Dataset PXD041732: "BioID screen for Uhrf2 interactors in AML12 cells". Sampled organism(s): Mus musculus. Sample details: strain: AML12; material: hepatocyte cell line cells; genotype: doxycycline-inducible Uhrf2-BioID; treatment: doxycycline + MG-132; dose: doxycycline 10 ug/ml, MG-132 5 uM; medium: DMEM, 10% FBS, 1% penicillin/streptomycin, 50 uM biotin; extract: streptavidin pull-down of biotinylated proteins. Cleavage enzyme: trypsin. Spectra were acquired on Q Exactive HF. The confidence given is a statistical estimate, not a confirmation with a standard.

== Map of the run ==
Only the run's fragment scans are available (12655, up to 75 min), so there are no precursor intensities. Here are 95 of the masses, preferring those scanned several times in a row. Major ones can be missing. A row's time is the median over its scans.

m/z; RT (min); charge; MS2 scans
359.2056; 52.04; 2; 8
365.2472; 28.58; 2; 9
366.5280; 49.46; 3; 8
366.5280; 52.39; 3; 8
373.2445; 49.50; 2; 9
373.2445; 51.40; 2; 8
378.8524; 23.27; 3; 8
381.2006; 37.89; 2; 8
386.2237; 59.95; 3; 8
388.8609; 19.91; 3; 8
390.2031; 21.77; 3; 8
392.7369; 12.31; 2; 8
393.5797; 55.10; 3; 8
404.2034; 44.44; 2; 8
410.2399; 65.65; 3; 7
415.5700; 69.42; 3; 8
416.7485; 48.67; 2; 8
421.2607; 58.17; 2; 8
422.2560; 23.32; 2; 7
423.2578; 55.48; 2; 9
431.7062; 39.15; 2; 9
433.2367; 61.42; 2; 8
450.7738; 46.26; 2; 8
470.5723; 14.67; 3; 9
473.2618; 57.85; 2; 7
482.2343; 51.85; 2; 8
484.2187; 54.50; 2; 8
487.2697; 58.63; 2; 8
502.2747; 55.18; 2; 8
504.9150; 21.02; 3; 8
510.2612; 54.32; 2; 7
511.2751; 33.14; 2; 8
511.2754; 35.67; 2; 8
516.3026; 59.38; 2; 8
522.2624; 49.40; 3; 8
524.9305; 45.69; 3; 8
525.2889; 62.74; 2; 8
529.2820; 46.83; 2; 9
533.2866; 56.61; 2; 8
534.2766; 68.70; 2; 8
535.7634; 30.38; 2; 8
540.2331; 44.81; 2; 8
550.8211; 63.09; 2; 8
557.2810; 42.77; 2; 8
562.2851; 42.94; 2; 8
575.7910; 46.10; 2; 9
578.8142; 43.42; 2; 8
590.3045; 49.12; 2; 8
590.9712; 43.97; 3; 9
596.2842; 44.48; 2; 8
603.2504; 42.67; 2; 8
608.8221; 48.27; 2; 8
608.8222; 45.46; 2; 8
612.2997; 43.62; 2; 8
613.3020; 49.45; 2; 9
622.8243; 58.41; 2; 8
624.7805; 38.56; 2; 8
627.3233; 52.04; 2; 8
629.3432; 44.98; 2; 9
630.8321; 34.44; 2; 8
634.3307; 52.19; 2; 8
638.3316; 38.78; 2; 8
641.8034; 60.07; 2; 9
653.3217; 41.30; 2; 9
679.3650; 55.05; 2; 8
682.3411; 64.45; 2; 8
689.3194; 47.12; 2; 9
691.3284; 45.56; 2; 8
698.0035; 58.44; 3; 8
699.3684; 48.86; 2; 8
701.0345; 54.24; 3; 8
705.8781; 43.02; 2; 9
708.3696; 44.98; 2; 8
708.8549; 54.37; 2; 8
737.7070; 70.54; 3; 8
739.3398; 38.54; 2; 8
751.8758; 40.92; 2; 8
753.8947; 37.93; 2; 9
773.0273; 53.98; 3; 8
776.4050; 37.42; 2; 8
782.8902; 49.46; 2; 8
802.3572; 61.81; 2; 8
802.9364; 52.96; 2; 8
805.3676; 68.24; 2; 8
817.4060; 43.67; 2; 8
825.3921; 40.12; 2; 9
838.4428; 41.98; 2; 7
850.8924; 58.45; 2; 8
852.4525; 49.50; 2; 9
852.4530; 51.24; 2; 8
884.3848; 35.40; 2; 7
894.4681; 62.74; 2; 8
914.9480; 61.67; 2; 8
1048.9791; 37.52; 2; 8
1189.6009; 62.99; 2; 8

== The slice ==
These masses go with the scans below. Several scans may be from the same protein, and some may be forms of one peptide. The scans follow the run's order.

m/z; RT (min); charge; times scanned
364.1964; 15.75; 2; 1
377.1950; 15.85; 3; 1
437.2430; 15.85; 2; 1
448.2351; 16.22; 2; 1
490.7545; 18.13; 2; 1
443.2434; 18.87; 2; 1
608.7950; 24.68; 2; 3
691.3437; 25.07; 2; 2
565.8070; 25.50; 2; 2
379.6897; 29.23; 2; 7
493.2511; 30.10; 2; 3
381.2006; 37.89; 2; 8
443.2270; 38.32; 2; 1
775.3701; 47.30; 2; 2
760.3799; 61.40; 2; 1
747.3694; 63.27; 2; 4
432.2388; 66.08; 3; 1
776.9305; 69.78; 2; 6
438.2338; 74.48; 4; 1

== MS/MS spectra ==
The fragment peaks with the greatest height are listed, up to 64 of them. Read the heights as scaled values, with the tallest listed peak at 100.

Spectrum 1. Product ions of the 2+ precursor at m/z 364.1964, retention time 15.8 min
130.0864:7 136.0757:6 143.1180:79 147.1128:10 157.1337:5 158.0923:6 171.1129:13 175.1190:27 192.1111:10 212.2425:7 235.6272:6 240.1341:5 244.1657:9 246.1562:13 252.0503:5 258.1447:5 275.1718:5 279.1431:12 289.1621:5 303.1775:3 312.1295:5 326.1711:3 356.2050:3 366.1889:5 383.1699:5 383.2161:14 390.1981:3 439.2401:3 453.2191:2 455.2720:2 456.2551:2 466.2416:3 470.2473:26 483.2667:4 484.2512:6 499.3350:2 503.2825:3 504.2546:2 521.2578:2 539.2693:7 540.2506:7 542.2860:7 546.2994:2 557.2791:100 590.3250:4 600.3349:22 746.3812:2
Best hit: GLSSHAR
Probability: 99%
Next best: none
Protein: Protein Wiz (Wiz, O88286)
Fragment matches:
* 143.1180 = a2
* 158.0923 = y1-NH3
* 171.1129 = b2
* 175.1190 = y1
* 235.6272 = y4++
* 240.1341 = b3-H2O
* 246.1562 = y2
* 258.1447 = b3
* 279.1431 = y5++
* 312.1295 = int(SSH)
* 366.1889 = y3-NH3
* 383.1699 = int(SSHA)
* 383.2161 = y3
* 453.2191 = y4-NH3
* 470.2473 = y4
* 539.2693 = y5-H2O
* 540.2506 = y5-NH3
* 557.2791 = y5

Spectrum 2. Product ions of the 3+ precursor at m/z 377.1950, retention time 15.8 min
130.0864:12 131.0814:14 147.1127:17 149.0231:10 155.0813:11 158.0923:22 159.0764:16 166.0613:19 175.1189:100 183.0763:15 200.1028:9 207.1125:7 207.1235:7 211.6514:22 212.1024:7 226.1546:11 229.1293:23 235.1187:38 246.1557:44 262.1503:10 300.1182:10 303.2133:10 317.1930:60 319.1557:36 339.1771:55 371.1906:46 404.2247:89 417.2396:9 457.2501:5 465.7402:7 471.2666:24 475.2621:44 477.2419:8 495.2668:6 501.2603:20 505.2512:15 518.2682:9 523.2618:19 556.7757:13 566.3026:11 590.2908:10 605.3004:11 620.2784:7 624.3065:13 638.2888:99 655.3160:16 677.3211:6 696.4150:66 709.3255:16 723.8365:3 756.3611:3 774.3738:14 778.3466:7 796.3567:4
Best hit: QARPSDASAAR
Probability: 99%
Next best: none
Protein: Protein Wiz (Wiz, O88286)
Fragment matches:
* 131.0814 = int(AS-CO)
* 158.0923 = y1-NH3
* 159.0764 = int(AS)
* 175.1189 = y1
* 183.0763 = b2-NH3
* 200.1028 = b2
* 229.1293 = y2-NH3
* 246.1557 = y2
* 300.1182 = int(PSD)
* 317.1930 = y3
* 319.1557 = b6-H2O++
* 339.1771 = b3-NH3
* 371.1906 = parent-H2O+++
* 404.2247 = y4
* 457.2501 = y5-H2O
* 465.7402 = y9++
* 475.2621 = y5
* 501.2603 = y10++
* 523.2618 = b5-NH3
* 590.2908 = y6
* 638.2888 = b6-NH3
* 655.3160 = b6
* 677.3211 = y7
* 709.3255 = b7-NH3
* 756.3611 = y8-H2O
* 774.3738 = y8
* 796.3567 = b8-NH3

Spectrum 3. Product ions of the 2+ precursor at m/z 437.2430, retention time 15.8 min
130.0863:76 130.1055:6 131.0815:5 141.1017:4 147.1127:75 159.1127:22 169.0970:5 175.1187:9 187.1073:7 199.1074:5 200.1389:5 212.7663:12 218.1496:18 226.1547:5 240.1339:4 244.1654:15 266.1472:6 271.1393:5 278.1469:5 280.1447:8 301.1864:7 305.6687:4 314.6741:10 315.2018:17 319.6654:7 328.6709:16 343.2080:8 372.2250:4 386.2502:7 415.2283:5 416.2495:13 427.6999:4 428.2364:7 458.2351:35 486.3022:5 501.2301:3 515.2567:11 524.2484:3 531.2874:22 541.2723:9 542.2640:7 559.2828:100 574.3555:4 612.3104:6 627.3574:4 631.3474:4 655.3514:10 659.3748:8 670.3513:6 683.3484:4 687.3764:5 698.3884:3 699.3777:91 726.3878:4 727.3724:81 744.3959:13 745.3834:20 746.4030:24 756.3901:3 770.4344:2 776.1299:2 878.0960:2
Best hit: SVRDTPAK
Probability: 99%
Next best: none
Protein: Nucleophosmin (Npm1, Q61937)
Fragment matches:
* 130.0863 = y1-NH3
* 147.1127 = y1
* 159.1127 = a2
* 169.0970 = b2-H2O
* 187.1073 = b2
* 199.1074 = int(TP)
* 200.1389 = y2-H2O
* 218.1496 = y2
* 271.1393 = b5-H2O++
* 280.1447 = b5++
* 315.2018 = y3
* 319.6654 = b6-H2O++
* 328.6709 = b6++
* 343.2080 = b3
* 416.2495 = y4
* 428.2364 = parent-H2O++
* 458.2351 = b4
* 531.2874 = a5
* 541.2723 = b5-H2O
* 559.2828 = b5
* 670.3513 = y6-NH3
* 687.3764 = y6
* 699.3777 = a7
* 727.3724 = b7

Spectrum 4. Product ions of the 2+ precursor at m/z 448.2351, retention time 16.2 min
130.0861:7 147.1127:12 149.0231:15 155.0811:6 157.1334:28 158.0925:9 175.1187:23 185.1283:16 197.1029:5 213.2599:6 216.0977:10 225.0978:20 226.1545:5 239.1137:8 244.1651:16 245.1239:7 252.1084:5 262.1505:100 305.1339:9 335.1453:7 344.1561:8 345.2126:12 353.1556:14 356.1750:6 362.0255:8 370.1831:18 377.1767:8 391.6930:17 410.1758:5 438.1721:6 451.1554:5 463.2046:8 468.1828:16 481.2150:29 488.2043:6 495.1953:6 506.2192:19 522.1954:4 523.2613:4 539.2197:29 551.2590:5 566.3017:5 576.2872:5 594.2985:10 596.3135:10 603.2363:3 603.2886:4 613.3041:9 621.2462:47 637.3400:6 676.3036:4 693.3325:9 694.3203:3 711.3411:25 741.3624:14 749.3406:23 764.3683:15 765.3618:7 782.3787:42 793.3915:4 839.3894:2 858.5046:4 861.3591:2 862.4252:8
Best hit: IADNHTPK
Probability: 99%
Next best: none
Protein: Small ubiquitin-related modifier 1 (Sumo1, P63166)
Fragment matches:
* 130.0861 = y1-NH3
* 147.1127 = y1
* 157.1334 = a2
* 185.1283 = b2
* 226.1545 = y2-H2O
* 244.1651 = y2
* 345.2126 = y3
* 356.1750 = y6++
* 391.6930 = y7++
* 438.1721 = int(ADNH)
* 468.1828 = int(DNHT)
* 523.2613 = a5
* 551.2590 = b5
* 596.3135 = y5
* 693.3325 = y6-H2O
* 694.3203 = y6-NH3
* 711.3411 = y6
* 764.3683 = y7-H2O
* 782.3787 = y7
Probably co-isolated: HSQQLKDEDSR (3+), giving y1 175.1187, b2 225.0978, y2 262.1505, b3 353.1556, y3 377.1767, b4 481.2150, y4 506.2192, b5 594.2985, y5 621.2462, y6 749.3406, y7 862.4252

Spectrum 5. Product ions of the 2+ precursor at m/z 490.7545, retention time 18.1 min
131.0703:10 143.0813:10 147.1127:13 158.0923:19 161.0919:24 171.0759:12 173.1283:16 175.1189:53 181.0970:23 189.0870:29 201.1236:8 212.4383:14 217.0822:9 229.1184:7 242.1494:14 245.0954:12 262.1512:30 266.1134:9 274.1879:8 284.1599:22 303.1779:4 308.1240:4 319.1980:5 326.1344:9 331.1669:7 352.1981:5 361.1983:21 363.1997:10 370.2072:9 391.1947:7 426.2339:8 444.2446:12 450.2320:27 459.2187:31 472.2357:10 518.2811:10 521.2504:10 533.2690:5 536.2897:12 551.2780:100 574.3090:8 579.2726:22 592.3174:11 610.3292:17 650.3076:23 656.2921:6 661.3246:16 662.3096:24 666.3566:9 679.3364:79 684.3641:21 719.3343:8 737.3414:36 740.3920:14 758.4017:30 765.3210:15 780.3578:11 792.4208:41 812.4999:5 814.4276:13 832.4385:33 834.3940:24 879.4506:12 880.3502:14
Best hit: TSLQTSSTR
Probability: 99%
Next best: none
Protein: Transcriptional repressor p66 alpha (Gatad2a, Q8CHY6)
Fragment matches:
* 158.0923 = y1-NH3
* 161.0919 = a2
* 171.0759 = b2-H2O
* 173.1283 = int(SL-CO)
* 175.1189 = y1
* 189.0870 = b2
* 201.1236 = int(SL)
* 242.1494 = int(LQ)
* 284.1599 = b3-H2O
* 331.1669 = y6-H2O++
* 363.1997 = y3
* 450.2320 = y4
* 533.2690 = y5-H2O
* 551.2780 = y5
* 661.3246 = y6-H2O
* 662.3096 = y6-NH3
* 679.3364 = y6
* 792.4208 = y7
* 879.4506 = y8
Probably co-isolated: M(+15.99)PSASTESR (2+), giving b2 245.0954, y2 262.1512, y3 391.1947, y5 579.2726, y6 650.3076, y7 737.3414, y8 834.3940

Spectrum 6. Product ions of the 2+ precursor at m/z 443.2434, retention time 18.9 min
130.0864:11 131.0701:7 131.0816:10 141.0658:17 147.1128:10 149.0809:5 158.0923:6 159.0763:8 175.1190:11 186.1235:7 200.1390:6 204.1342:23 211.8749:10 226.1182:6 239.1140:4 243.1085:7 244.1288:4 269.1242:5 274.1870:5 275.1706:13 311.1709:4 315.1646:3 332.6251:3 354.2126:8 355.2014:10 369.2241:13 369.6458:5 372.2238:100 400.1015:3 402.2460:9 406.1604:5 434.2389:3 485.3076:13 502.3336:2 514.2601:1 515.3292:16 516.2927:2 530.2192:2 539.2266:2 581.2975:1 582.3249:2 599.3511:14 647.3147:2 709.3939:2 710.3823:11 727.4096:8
Best hit: GTQNIPAGK
Probability: 99%
Next best: none
Protein: Transcriptional repressor p66 alpha (Gatad2a, Q8CHY6)
Fragment matches:
* 130.0864 = y1-NH3
* 131.0816 = a2
* 141.0658 = b2-H2O
* 147.1128 = y1
* 159.0763 = b2
* 186.1235 = y2-H2O
* 204.1342 = y2
* 226.1182 = int(PAG)
* 243.1085 = int(QN)
* 269.1242 = b3-H2O
* 275.1706 = y3
* 354.2126 = y4-H2O
* 355.2014 = y4-NH3
* 372.2238 = y4
* 434.2389 = parent-H2O++
* 485.3076 = y5
* 514.2601 = b5
* 582.3249 = y6-NH3
* 599.3511 = y6
* 710.3823 = y7-NH3
* 727.4096 = y7

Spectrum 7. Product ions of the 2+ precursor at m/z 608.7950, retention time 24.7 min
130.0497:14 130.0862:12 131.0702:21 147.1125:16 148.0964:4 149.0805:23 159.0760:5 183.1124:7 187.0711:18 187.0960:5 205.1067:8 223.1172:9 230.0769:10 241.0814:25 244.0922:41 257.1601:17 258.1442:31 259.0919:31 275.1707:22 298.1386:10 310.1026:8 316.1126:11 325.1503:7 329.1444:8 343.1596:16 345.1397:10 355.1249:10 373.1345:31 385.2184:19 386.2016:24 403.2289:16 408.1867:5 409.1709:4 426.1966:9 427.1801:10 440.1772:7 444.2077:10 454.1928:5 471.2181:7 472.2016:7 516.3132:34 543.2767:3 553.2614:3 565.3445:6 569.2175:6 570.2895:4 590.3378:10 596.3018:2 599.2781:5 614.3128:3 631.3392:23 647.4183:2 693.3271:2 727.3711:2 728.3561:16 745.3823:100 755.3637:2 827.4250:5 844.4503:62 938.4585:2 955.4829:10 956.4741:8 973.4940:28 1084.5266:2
Best hit: GGEEVNDLQQK
Probability: 99%
Next best: none
Protein: Protein Wiz (Wiz, O88286)
Fragment matches:
* 130.0862 = y1-NH3
* 147.1125 = y1
* 159.0760 = int(GE-CO)
* 187.0711 = int(GE)
* 230.0769 = int(ND)
* 241.0814 = int(EE-H2O)
* 244.0922 = b3
* 257.1601 = y2-H2O
* 258.1442 = y2-NH3
* 259.0919 = int(EE)
* 275.1707 = y2
* 316.1126 = int(GEE)
* 325.1503 = int(EVN-H2O)
* 329.1444 = int(VND)
* 343.1596 = int(EVN)
* 345.1397 = a4
* 355.1249 = b4-H2O
* 373.1345 = b4
* 385.2184 = y3-H2O
* 386.2016 = y3-NH3
* 403.2289 = y3
* 444.2077 = a5
* 454.1928 = b5-H2O
* 471.2181 = int(NDLQ)
* 472.2016 = b5
* 516.3132 = y4
* 569.2175 = b6-NH3
* 614.3128 = y5-NH3
* 631.3392 = y5
* 727.3711 = y6-H2O
* 728.3561 = y6-NH3
* 745.3823 = y6
* 827.4250 = y7-NH3
* 844.4503 = y7
* 955.4829 = y8-H2O
* 956.4741 = y8-NH3
* 973.4940 = y8
* 1084.5266 = y9-H2O

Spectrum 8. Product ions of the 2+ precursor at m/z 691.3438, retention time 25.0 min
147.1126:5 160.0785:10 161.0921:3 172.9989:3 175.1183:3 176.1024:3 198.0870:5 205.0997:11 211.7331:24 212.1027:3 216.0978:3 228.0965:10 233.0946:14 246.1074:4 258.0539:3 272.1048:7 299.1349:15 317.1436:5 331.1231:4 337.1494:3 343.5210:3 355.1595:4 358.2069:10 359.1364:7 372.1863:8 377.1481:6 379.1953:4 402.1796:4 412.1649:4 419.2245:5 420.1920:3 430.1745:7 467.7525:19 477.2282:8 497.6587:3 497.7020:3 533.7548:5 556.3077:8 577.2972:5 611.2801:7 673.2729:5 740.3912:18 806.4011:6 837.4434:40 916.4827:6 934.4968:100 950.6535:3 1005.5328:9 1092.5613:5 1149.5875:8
Best hit: MTGSAPPPSPTPNK
Probability: 99%
Next best: none
Protein: Zinc finger MYM-type protein 2 (Zmym2, Q9CU65)
Fragment matches:
* 147.1126 = y1
* 198.0870 = int(GSA-H2O)
* 205.0997 = a2
* 212.1027 = int(PN)
* 216.0978 = int(GSA)
* 228.0965 = int(TGS-H2O)
* 233.0946 = b2
* 246.1074 = int(TGS)
* 272.1048 = b3-H2O
* 317.1436 = int(TGSA)
* 358.2069 = y3
* 359.1364 = b4-H2O
* 377.1481 = b4
* 379.1953 = int(PPPS)
* 419.2245 = y8++
* 430.1745 = b5-H2O
* 467.7525 = y9++
* 556.3077 = y5
* 577.2972 = int(PPPSPT)
* 740.3912 = y7
* 837.4434 = y8
* 916.4827 = y9-H2O
* 934.4968 = y9
* 1005.5328 = y10
* 1092.5613 = y11
* 1149.5875 = y12

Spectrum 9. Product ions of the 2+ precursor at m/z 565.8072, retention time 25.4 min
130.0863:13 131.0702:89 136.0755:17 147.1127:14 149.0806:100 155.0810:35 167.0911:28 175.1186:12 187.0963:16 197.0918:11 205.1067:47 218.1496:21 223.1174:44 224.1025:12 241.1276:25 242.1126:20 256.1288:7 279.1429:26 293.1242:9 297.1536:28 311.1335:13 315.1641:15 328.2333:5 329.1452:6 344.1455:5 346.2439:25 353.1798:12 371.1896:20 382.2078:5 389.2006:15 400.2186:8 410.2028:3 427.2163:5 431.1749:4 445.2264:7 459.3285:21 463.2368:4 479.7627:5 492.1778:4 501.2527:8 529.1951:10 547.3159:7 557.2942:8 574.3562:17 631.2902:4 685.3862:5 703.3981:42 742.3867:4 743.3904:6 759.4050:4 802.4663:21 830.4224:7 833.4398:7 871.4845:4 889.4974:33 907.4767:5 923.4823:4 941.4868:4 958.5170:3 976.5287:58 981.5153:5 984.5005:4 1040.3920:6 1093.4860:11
Best hit: GPSSVEDIKAK
Probability: 99%
Next best: none
Protein: Nucleophosmin (Npm1, Q61937)
Fragment matches:
* 130.0863 = y1-NH3
* 147.1127 = y1
* 155.0810 = b2
* 218.1496 = y2
* 224.1025 = b3-H2O
* 242.1126 = b3
* 311.1335 = b4-H2O
* 328.2333 = y3-H2O
* 329.1452 = b4
* 344.1455 = int(VED)
* 346.2439 = y3
* 371.1896 = int(PSSV)
* 410.2028 = b5-H2O
* 431.1749 = int(SVED)
* 459.3285 = y4
* 479.7627 = y9-H2O++
* 557.2942 = parent-NH3++
* 574.3562 = y5
* 685.3862 = y6-H2O
* 703.3981 = y6
* 802.4663 = y7
* 871.4845 = y8-H2O
* 889.4974 = y8
* 958.5170 = y9-H2O
* 976.5287 = y9
* 984.5005 = b10

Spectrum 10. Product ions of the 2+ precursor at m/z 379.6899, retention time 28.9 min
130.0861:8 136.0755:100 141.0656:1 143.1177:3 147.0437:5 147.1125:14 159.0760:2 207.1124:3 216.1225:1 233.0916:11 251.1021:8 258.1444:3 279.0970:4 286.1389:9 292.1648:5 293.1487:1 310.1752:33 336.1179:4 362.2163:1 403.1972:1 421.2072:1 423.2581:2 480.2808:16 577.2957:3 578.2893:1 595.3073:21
Best hit: unidentified

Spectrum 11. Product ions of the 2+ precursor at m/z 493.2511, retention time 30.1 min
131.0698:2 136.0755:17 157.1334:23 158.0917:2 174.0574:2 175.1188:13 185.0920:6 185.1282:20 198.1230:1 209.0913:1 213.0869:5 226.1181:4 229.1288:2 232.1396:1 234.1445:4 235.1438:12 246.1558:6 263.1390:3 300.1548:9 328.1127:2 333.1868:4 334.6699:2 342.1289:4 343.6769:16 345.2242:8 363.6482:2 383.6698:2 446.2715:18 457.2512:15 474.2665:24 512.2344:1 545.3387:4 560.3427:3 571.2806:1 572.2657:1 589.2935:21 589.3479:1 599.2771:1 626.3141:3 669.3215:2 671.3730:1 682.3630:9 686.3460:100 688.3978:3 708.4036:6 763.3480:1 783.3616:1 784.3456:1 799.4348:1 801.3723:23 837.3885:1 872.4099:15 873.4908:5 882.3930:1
Best hit: LADPDEVAR
Probability: 99%
Next best: none
Protein: Protein C-ets-2 (Ets2, P15037)
Fragment matches:
* 157.1334 = a2
* 158.0917 = y1-NH3
* 175.1188 = y1
* 185.0920 = int(DP-CO)
* 185.1282 = b2
* 213.0869 = int(DP)
* 229.1288 = y2-NH3
* 246.1558 = y2
* 300.1548 = b3
* 328.1127 = int(DPD)
* 334.6699 = y6-H2O++
* 342.1289 = int(PDE)
* 343.6769 = y6++
* 345.2242 = y3
* 474.2665 = y4
* 512.2344 = b5
* 571.2806 = y5-H2O
* 572.2657 = y5-NH3
* 589.2935 = y5
* 669.3215 = y6-NH3
* 686.3460 = y6
* 783.3616 = y7-H2O
* 784.3456 = y7-NH3
* 801.3723 = y7
* 872.4099 = y8

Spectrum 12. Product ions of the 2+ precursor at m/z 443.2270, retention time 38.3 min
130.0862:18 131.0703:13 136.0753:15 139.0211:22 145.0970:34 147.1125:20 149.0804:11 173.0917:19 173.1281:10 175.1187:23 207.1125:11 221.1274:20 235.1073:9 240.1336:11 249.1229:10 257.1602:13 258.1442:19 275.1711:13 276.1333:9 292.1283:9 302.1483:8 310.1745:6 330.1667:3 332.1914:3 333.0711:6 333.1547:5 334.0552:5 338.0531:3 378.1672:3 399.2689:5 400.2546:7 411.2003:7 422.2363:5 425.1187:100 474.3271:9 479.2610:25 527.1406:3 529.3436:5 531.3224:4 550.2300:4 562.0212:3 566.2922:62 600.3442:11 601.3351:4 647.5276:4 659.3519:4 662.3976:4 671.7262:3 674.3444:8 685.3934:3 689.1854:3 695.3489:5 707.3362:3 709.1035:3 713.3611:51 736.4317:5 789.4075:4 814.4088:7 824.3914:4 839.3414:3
Best hit: ATFSGFQK
Probability: 99%
Next best: none
Protein: Protein C-ets-2 (Ets2, P15037)
Fragment matches:
* 130.0862 = y1-NH3
* 145.0970 = a2
* 147.1125 = y1
* 173.0917 = b2
* 207.1125 = int(FS-CO)
* 221.1274 = int(TF-CO)
* 235.1073 = int(FS)
* 240.1336 = y4++
* 249.1229 = int(TF)
* 257.1602 = y2-H2O
* 258.1442 = y2-NH3
* 275.1711 = y2
* 276.1333 = int(FQ)
* 292.1283 = int(FSG)
* 302.1483 = b3-H2O
* 333.1547 = int(GFQ)
* 422.2363 = y3
* 479.2610 = y4
* 566.2922 = y5
* 695.3489 = y6-H2O
* 713.3611 = y6
* 814.4088 = y7

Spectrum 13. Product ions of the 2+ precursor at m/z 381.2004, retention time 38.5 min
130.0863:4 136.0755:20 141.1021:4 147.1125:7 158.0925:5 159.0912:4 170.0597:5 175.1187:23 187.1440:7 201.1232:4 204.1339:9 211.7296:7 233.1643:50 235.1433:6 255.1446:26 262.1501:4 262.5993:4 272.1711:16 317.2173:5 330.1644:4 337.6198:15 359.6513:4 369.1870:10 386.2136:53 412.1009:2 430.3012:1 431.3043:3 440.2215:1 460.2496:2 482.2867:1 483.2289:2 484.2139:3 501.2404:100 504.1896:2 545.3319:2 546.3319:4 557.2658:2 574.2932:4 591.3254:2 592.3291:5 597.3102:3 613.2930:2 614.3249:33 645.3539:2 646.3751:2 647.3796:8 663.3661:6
Best hit: not identified
Seems to contain ions of: ITDIIGK (2+), giving y1 147.1125, y2 204.1339, y3 317.2173, b3 330.1644, y4 430.3012, y5 545.3319, y6 646.3751

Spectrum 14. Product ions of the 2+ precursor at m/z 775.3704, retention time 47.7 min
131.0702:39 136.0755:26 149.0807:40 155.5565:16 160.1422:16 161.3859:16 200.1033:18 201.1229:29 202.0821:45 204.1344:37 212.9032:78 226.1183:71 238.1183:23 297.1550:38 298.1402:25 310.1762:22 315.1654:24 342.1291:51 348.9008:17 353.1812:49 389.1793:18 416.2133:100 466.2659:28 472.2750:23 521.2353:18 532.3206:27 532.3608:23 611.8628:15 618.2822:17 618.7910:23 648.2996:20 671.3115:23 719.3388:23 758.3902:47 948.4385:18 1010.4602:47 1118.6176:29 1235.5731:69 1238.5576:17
Best hit: NSLPQYQATMPDGK
Probability: 99%
Next best: none
Protein: Zinc finger MYM-type protein 2 (Zmym2, Q9CU65)
Fragment matches:
* 136.0755 = imm(Y)
* 202.0821 = b2
* 204.1344 = y2
* 297.1550 = b3-H2O
* 298.1402 = b3-NH3
* 315.1654 = b3
* 389.1793 = int(PQY)
* 416.2133 = y4
* 648.2996 = y6
* 719.3388 = y7
* 1010.4602 = y9
* 1235.5731 = y11

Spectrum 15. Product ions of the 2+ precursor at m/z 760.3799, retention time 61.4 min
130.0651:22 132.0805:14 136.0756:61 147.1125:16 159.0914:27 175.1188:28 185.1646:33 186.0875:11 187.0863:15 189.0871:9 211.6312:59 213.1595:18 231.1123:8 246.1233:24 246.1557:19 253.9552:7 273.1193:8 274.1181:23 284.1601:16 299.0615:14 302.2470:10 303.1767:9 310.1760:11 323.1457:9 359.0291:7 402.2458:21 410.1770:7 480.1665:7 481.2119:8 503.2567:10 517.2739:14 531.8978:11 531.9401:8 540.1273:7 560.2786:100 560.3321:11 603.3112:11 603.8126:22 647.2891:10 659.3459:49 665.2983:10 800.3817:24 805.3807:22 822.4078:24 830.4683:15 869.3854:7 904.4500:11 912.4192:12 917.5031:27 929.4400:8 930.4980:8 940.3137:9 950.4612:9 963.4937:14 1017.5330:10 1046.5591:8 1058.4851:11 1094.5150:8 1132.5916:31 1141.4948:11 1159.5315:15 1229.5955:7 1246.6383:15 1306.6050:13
Best hit: SWNSQSSLLDVQR
Probability: 99%
Next best: none
Protein: Protein C-ets-2 (Ets2, P15037)
Fragment matches:
* 159.0914 = imm(W)
* 175.1188 = y1
* 246.1233 = a2
* 274.1181 = b2
* 303.1767 = y2
* 402.2458 = y3
* 517.2739 = y4
* 830.4683 = y7
* 917.5031 = y8
* 1132.5916 = y10
* 1246.6383 = y11

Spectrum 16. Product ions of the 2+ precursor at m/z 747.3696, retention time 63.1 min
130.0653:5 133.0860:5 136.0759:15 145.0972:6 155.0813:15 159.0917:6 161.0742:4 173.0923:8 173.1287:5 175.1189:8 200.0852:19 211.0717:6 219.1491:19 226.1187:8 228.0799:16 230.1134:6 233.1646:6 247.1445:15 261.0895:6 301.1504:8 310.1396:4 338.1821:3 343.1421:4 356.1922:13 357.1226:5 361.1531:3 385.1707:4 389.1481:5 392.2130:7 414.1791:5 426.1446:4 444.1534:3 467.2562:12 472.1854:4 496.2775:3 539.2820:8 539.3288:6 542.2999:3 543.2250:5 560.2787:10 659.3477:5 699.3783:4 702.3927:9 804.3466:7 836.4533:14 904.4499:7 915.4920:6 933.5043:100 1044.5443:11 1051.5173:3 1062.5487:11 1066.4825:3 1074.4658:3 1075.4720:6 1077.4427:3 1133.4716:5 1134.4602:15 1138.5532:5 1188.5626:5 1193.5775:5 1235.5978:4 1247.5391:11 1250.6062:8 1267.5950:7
Best hit: ATAGMEPPSLFGSTK
Probability: 99%
Next best: none
Protein: Nuclear pore complex protein Nup50 (Nup50, Q9JIH2)
Fragment matches:
* 145.0972 = a2
* 155.0813 = b2-H2O
* 173.0923 = b2
* 226.1187 = b3-H2O
* 230.1134 = int(TAG)
* 261.0895 = int(ME)
* 301.1504 = b4
* 361.1531 = int(TAGM)
* 389.1481 = int(AGME)
* 392.2130 = y4
* 414.1791 = b5-H2O
* 467.2562 = y9++
* 539.2820 = y5
* 542.2999 = int(PPSLF)
* 543.2250 = b6-H2O
* 836.4533 = y8
* 915.4920 = y9-H2O
* 933.5043 = y9
* 1044.5443 = y10-H2O
* 1062.5487 = y10
* 1193.5775 = y11
* 1250.6062 = y12

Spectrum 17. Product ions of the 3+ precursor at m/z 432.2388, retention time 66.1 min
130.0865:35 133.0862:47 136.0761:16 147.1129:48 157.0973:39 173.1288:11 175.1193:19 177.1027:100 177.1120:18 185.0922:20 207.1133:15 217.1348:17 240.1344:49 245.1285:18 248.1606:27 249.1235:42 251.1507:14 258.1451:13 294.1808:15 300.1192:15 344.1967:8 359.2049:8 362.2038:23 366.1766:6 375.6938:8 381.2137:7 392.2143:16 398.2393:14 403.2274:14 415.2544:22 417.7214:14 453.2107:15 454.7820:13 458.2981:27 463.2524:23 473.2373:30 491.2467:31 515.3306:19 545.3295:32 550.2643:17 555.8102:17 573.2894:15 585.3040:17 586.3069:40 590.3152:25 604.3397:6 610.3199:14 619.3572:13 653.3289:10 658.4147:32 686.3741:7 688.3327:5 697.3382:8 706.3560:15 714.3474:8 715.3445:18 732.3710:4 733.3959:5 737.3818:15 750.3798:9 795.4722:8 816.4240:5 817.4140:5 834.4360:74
Best hit: SPSDLHISPLTK
Probability: 99%
Next best: none
Protein: Protein Wiz (Wiz, O88286)
Fragment matches:
* 130.0865 = y1-NH3
* 147.1129 = y1
* 157.0973 = a2
* 185.0922 = b2
* 248.1606 = y2
* 300.1192 = int(PSD)
* 366.1766 = int(DLH)
* 375.6938 = b7++
* 398.2393 = y7++
* 403.2274 = y11+++
* 453.2107 = int(SDLH)
* 454.7820 = y8++
* 458.2981 = y4
* 545.3295 = y5
* 550.2643 = int(PSDLH)
* 555.8102 = y10++
* 604.3397 = y11++
* 658.4147 = y6
* 732.3710 = b7-H2O
* 750.3798 = b7
* 795.4722 = y7
Probably co-isolated: GFEKPFVESQK (3+), giving y3 362.2038, y4 491.2467, y5 590.3152, b6 706.3560, y6 737.3818, y7 834.4360

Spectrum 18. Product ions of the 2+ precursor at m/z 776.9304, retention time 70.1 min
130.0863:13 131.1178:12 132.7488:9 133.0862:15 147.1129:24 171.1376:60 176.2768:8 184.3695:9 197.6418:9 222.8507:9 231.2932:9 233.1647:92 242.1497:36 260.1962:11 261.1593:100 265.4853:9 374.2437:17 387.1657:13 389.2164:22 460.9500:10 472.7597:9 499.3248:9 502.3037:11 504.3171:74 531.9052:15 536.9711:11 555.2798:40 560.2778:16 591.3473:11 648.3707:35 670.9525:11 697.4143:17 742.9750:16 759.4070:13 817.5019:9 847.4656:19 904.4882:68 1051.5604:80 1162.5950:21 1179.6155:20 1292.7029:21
Best hit: no peptide assigned

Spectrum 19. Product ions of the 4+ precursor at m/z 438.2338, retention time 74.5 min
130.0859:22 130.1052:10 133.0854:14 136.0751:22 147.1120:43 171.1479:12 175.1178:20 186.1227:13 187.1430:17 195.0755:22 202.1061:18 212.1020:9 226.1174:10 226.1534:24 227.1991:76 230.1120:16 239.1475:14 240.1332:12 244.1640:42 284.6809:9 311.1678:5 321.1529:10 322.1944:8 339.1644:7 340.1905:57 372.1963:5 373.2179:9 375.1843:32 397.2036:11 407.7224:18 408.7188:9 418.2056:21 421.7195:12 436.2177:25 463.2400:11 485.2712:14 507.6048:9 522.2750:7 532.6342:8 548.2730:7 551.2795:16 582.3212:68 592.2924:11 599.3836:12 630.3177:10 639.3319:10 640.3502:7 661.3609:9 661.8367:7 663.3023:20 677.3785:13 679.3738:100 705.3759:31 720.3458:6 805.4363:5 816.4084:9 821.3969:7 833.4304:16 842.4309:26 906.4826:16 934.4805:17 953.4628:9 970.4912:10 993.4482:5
Best hit: TQSRPGGHLHPPGPSPK
Probability: 99%
Next best: none
Protein: Protein Wiz (Wiz, O88286)
Fragment matches:
* 130.0859 = y1-NH3
* 147.1120 = y1
* 212.1020 = b2-H2O
* 226.1534 = y2-H2O
* 230.1120 = b2
* 244.1640 = y2
* 339.1644 = int(PGPS)
* 340.1905 = y7++
* 372.1963 = int(QSR)
* 408.7188 = y8++
* 436.2177 = int(PPGPS)
* 485.2712 = y5
* 507.6048 = y15+++
* 582.3212 = y6
* 639.3319 = y13++
* 661.3609 = y7-H2O
* 661.8367 = b13++
* 679.3738 = y7
* 821.3969 = b8
* 906.4826 = a9
* 934.4805 = b9

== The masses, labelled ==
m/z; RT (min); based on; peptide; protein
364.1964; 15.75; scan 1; GLSSHAR; Wiz
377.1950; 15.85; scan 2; QARPSDASAAR; Wiz
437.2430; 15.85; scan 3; SVRDTPAK; Npm1
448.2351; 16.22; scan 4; IADNHTPK; Sumo1
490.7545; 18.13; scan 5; TSLQTSSTR; Gatad2a
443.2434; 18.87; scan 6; GTQNIPAGK; Gatad2a
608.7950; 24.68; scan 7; GGEEVNDLQQK; Wiz
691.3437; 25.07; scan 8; MTGSAPPPSPTPNK; Zmym2
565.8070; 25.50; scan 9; GPSSVEDIKAK; Npm1
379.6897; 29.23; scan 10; unassigned; -
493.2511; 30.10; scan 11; LADPDEVAR; Ets2
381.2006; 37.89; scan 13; unassigned; -
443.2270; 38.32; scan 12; ATFSGFQK; Ets2
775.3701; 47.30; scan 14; NSLPQYQATMPDGK; Zmym2
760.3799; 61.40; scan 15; SWNSQSSLLDVQR; Ets2
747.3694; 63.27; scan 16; ATAGMEPPSLFGSTK; Nup50
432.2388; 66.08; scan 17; SPSDLHISPLTK; Wiz
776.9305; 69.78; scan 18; unassigned; -
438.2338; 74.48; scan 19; TQSRPGGHLHPPGPSPK; Wiz

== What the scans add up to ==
- Scans 1, 2, 7, 17 and 19: 5 peptides of Protein Wiz (Wiz, O88286). These scans cover residues 816-822, 1125-1141, 1160-1171 and 1572-1593 of its 1684 residues.
- Scans 3 and 9: 2 peptides of Nucleophosmin (Npm1, Q61937). These scans cover residues 194-201 and 238-248 of its 292 residues.
- Scans 5 and 6: 2 peptides of Transcriptional repressor p66 alpha (Gatad2a, Q8CHY6). These scans cover residues 192-209 of its 629 residues.
- Scans 8 and 14: 2 peptides of Zinc finger MYM-type protein 2 (Zmym2, Q9CU65). These scans cover residues 589-602 and 829-842 of its 1376 residues.
- Scans 11, 12 and 15: 3 peptides of Protein C-ets-2 (Ets2, P15037). These scans cover residues 85-92, 294-306 and 392-400 of its 468 residues.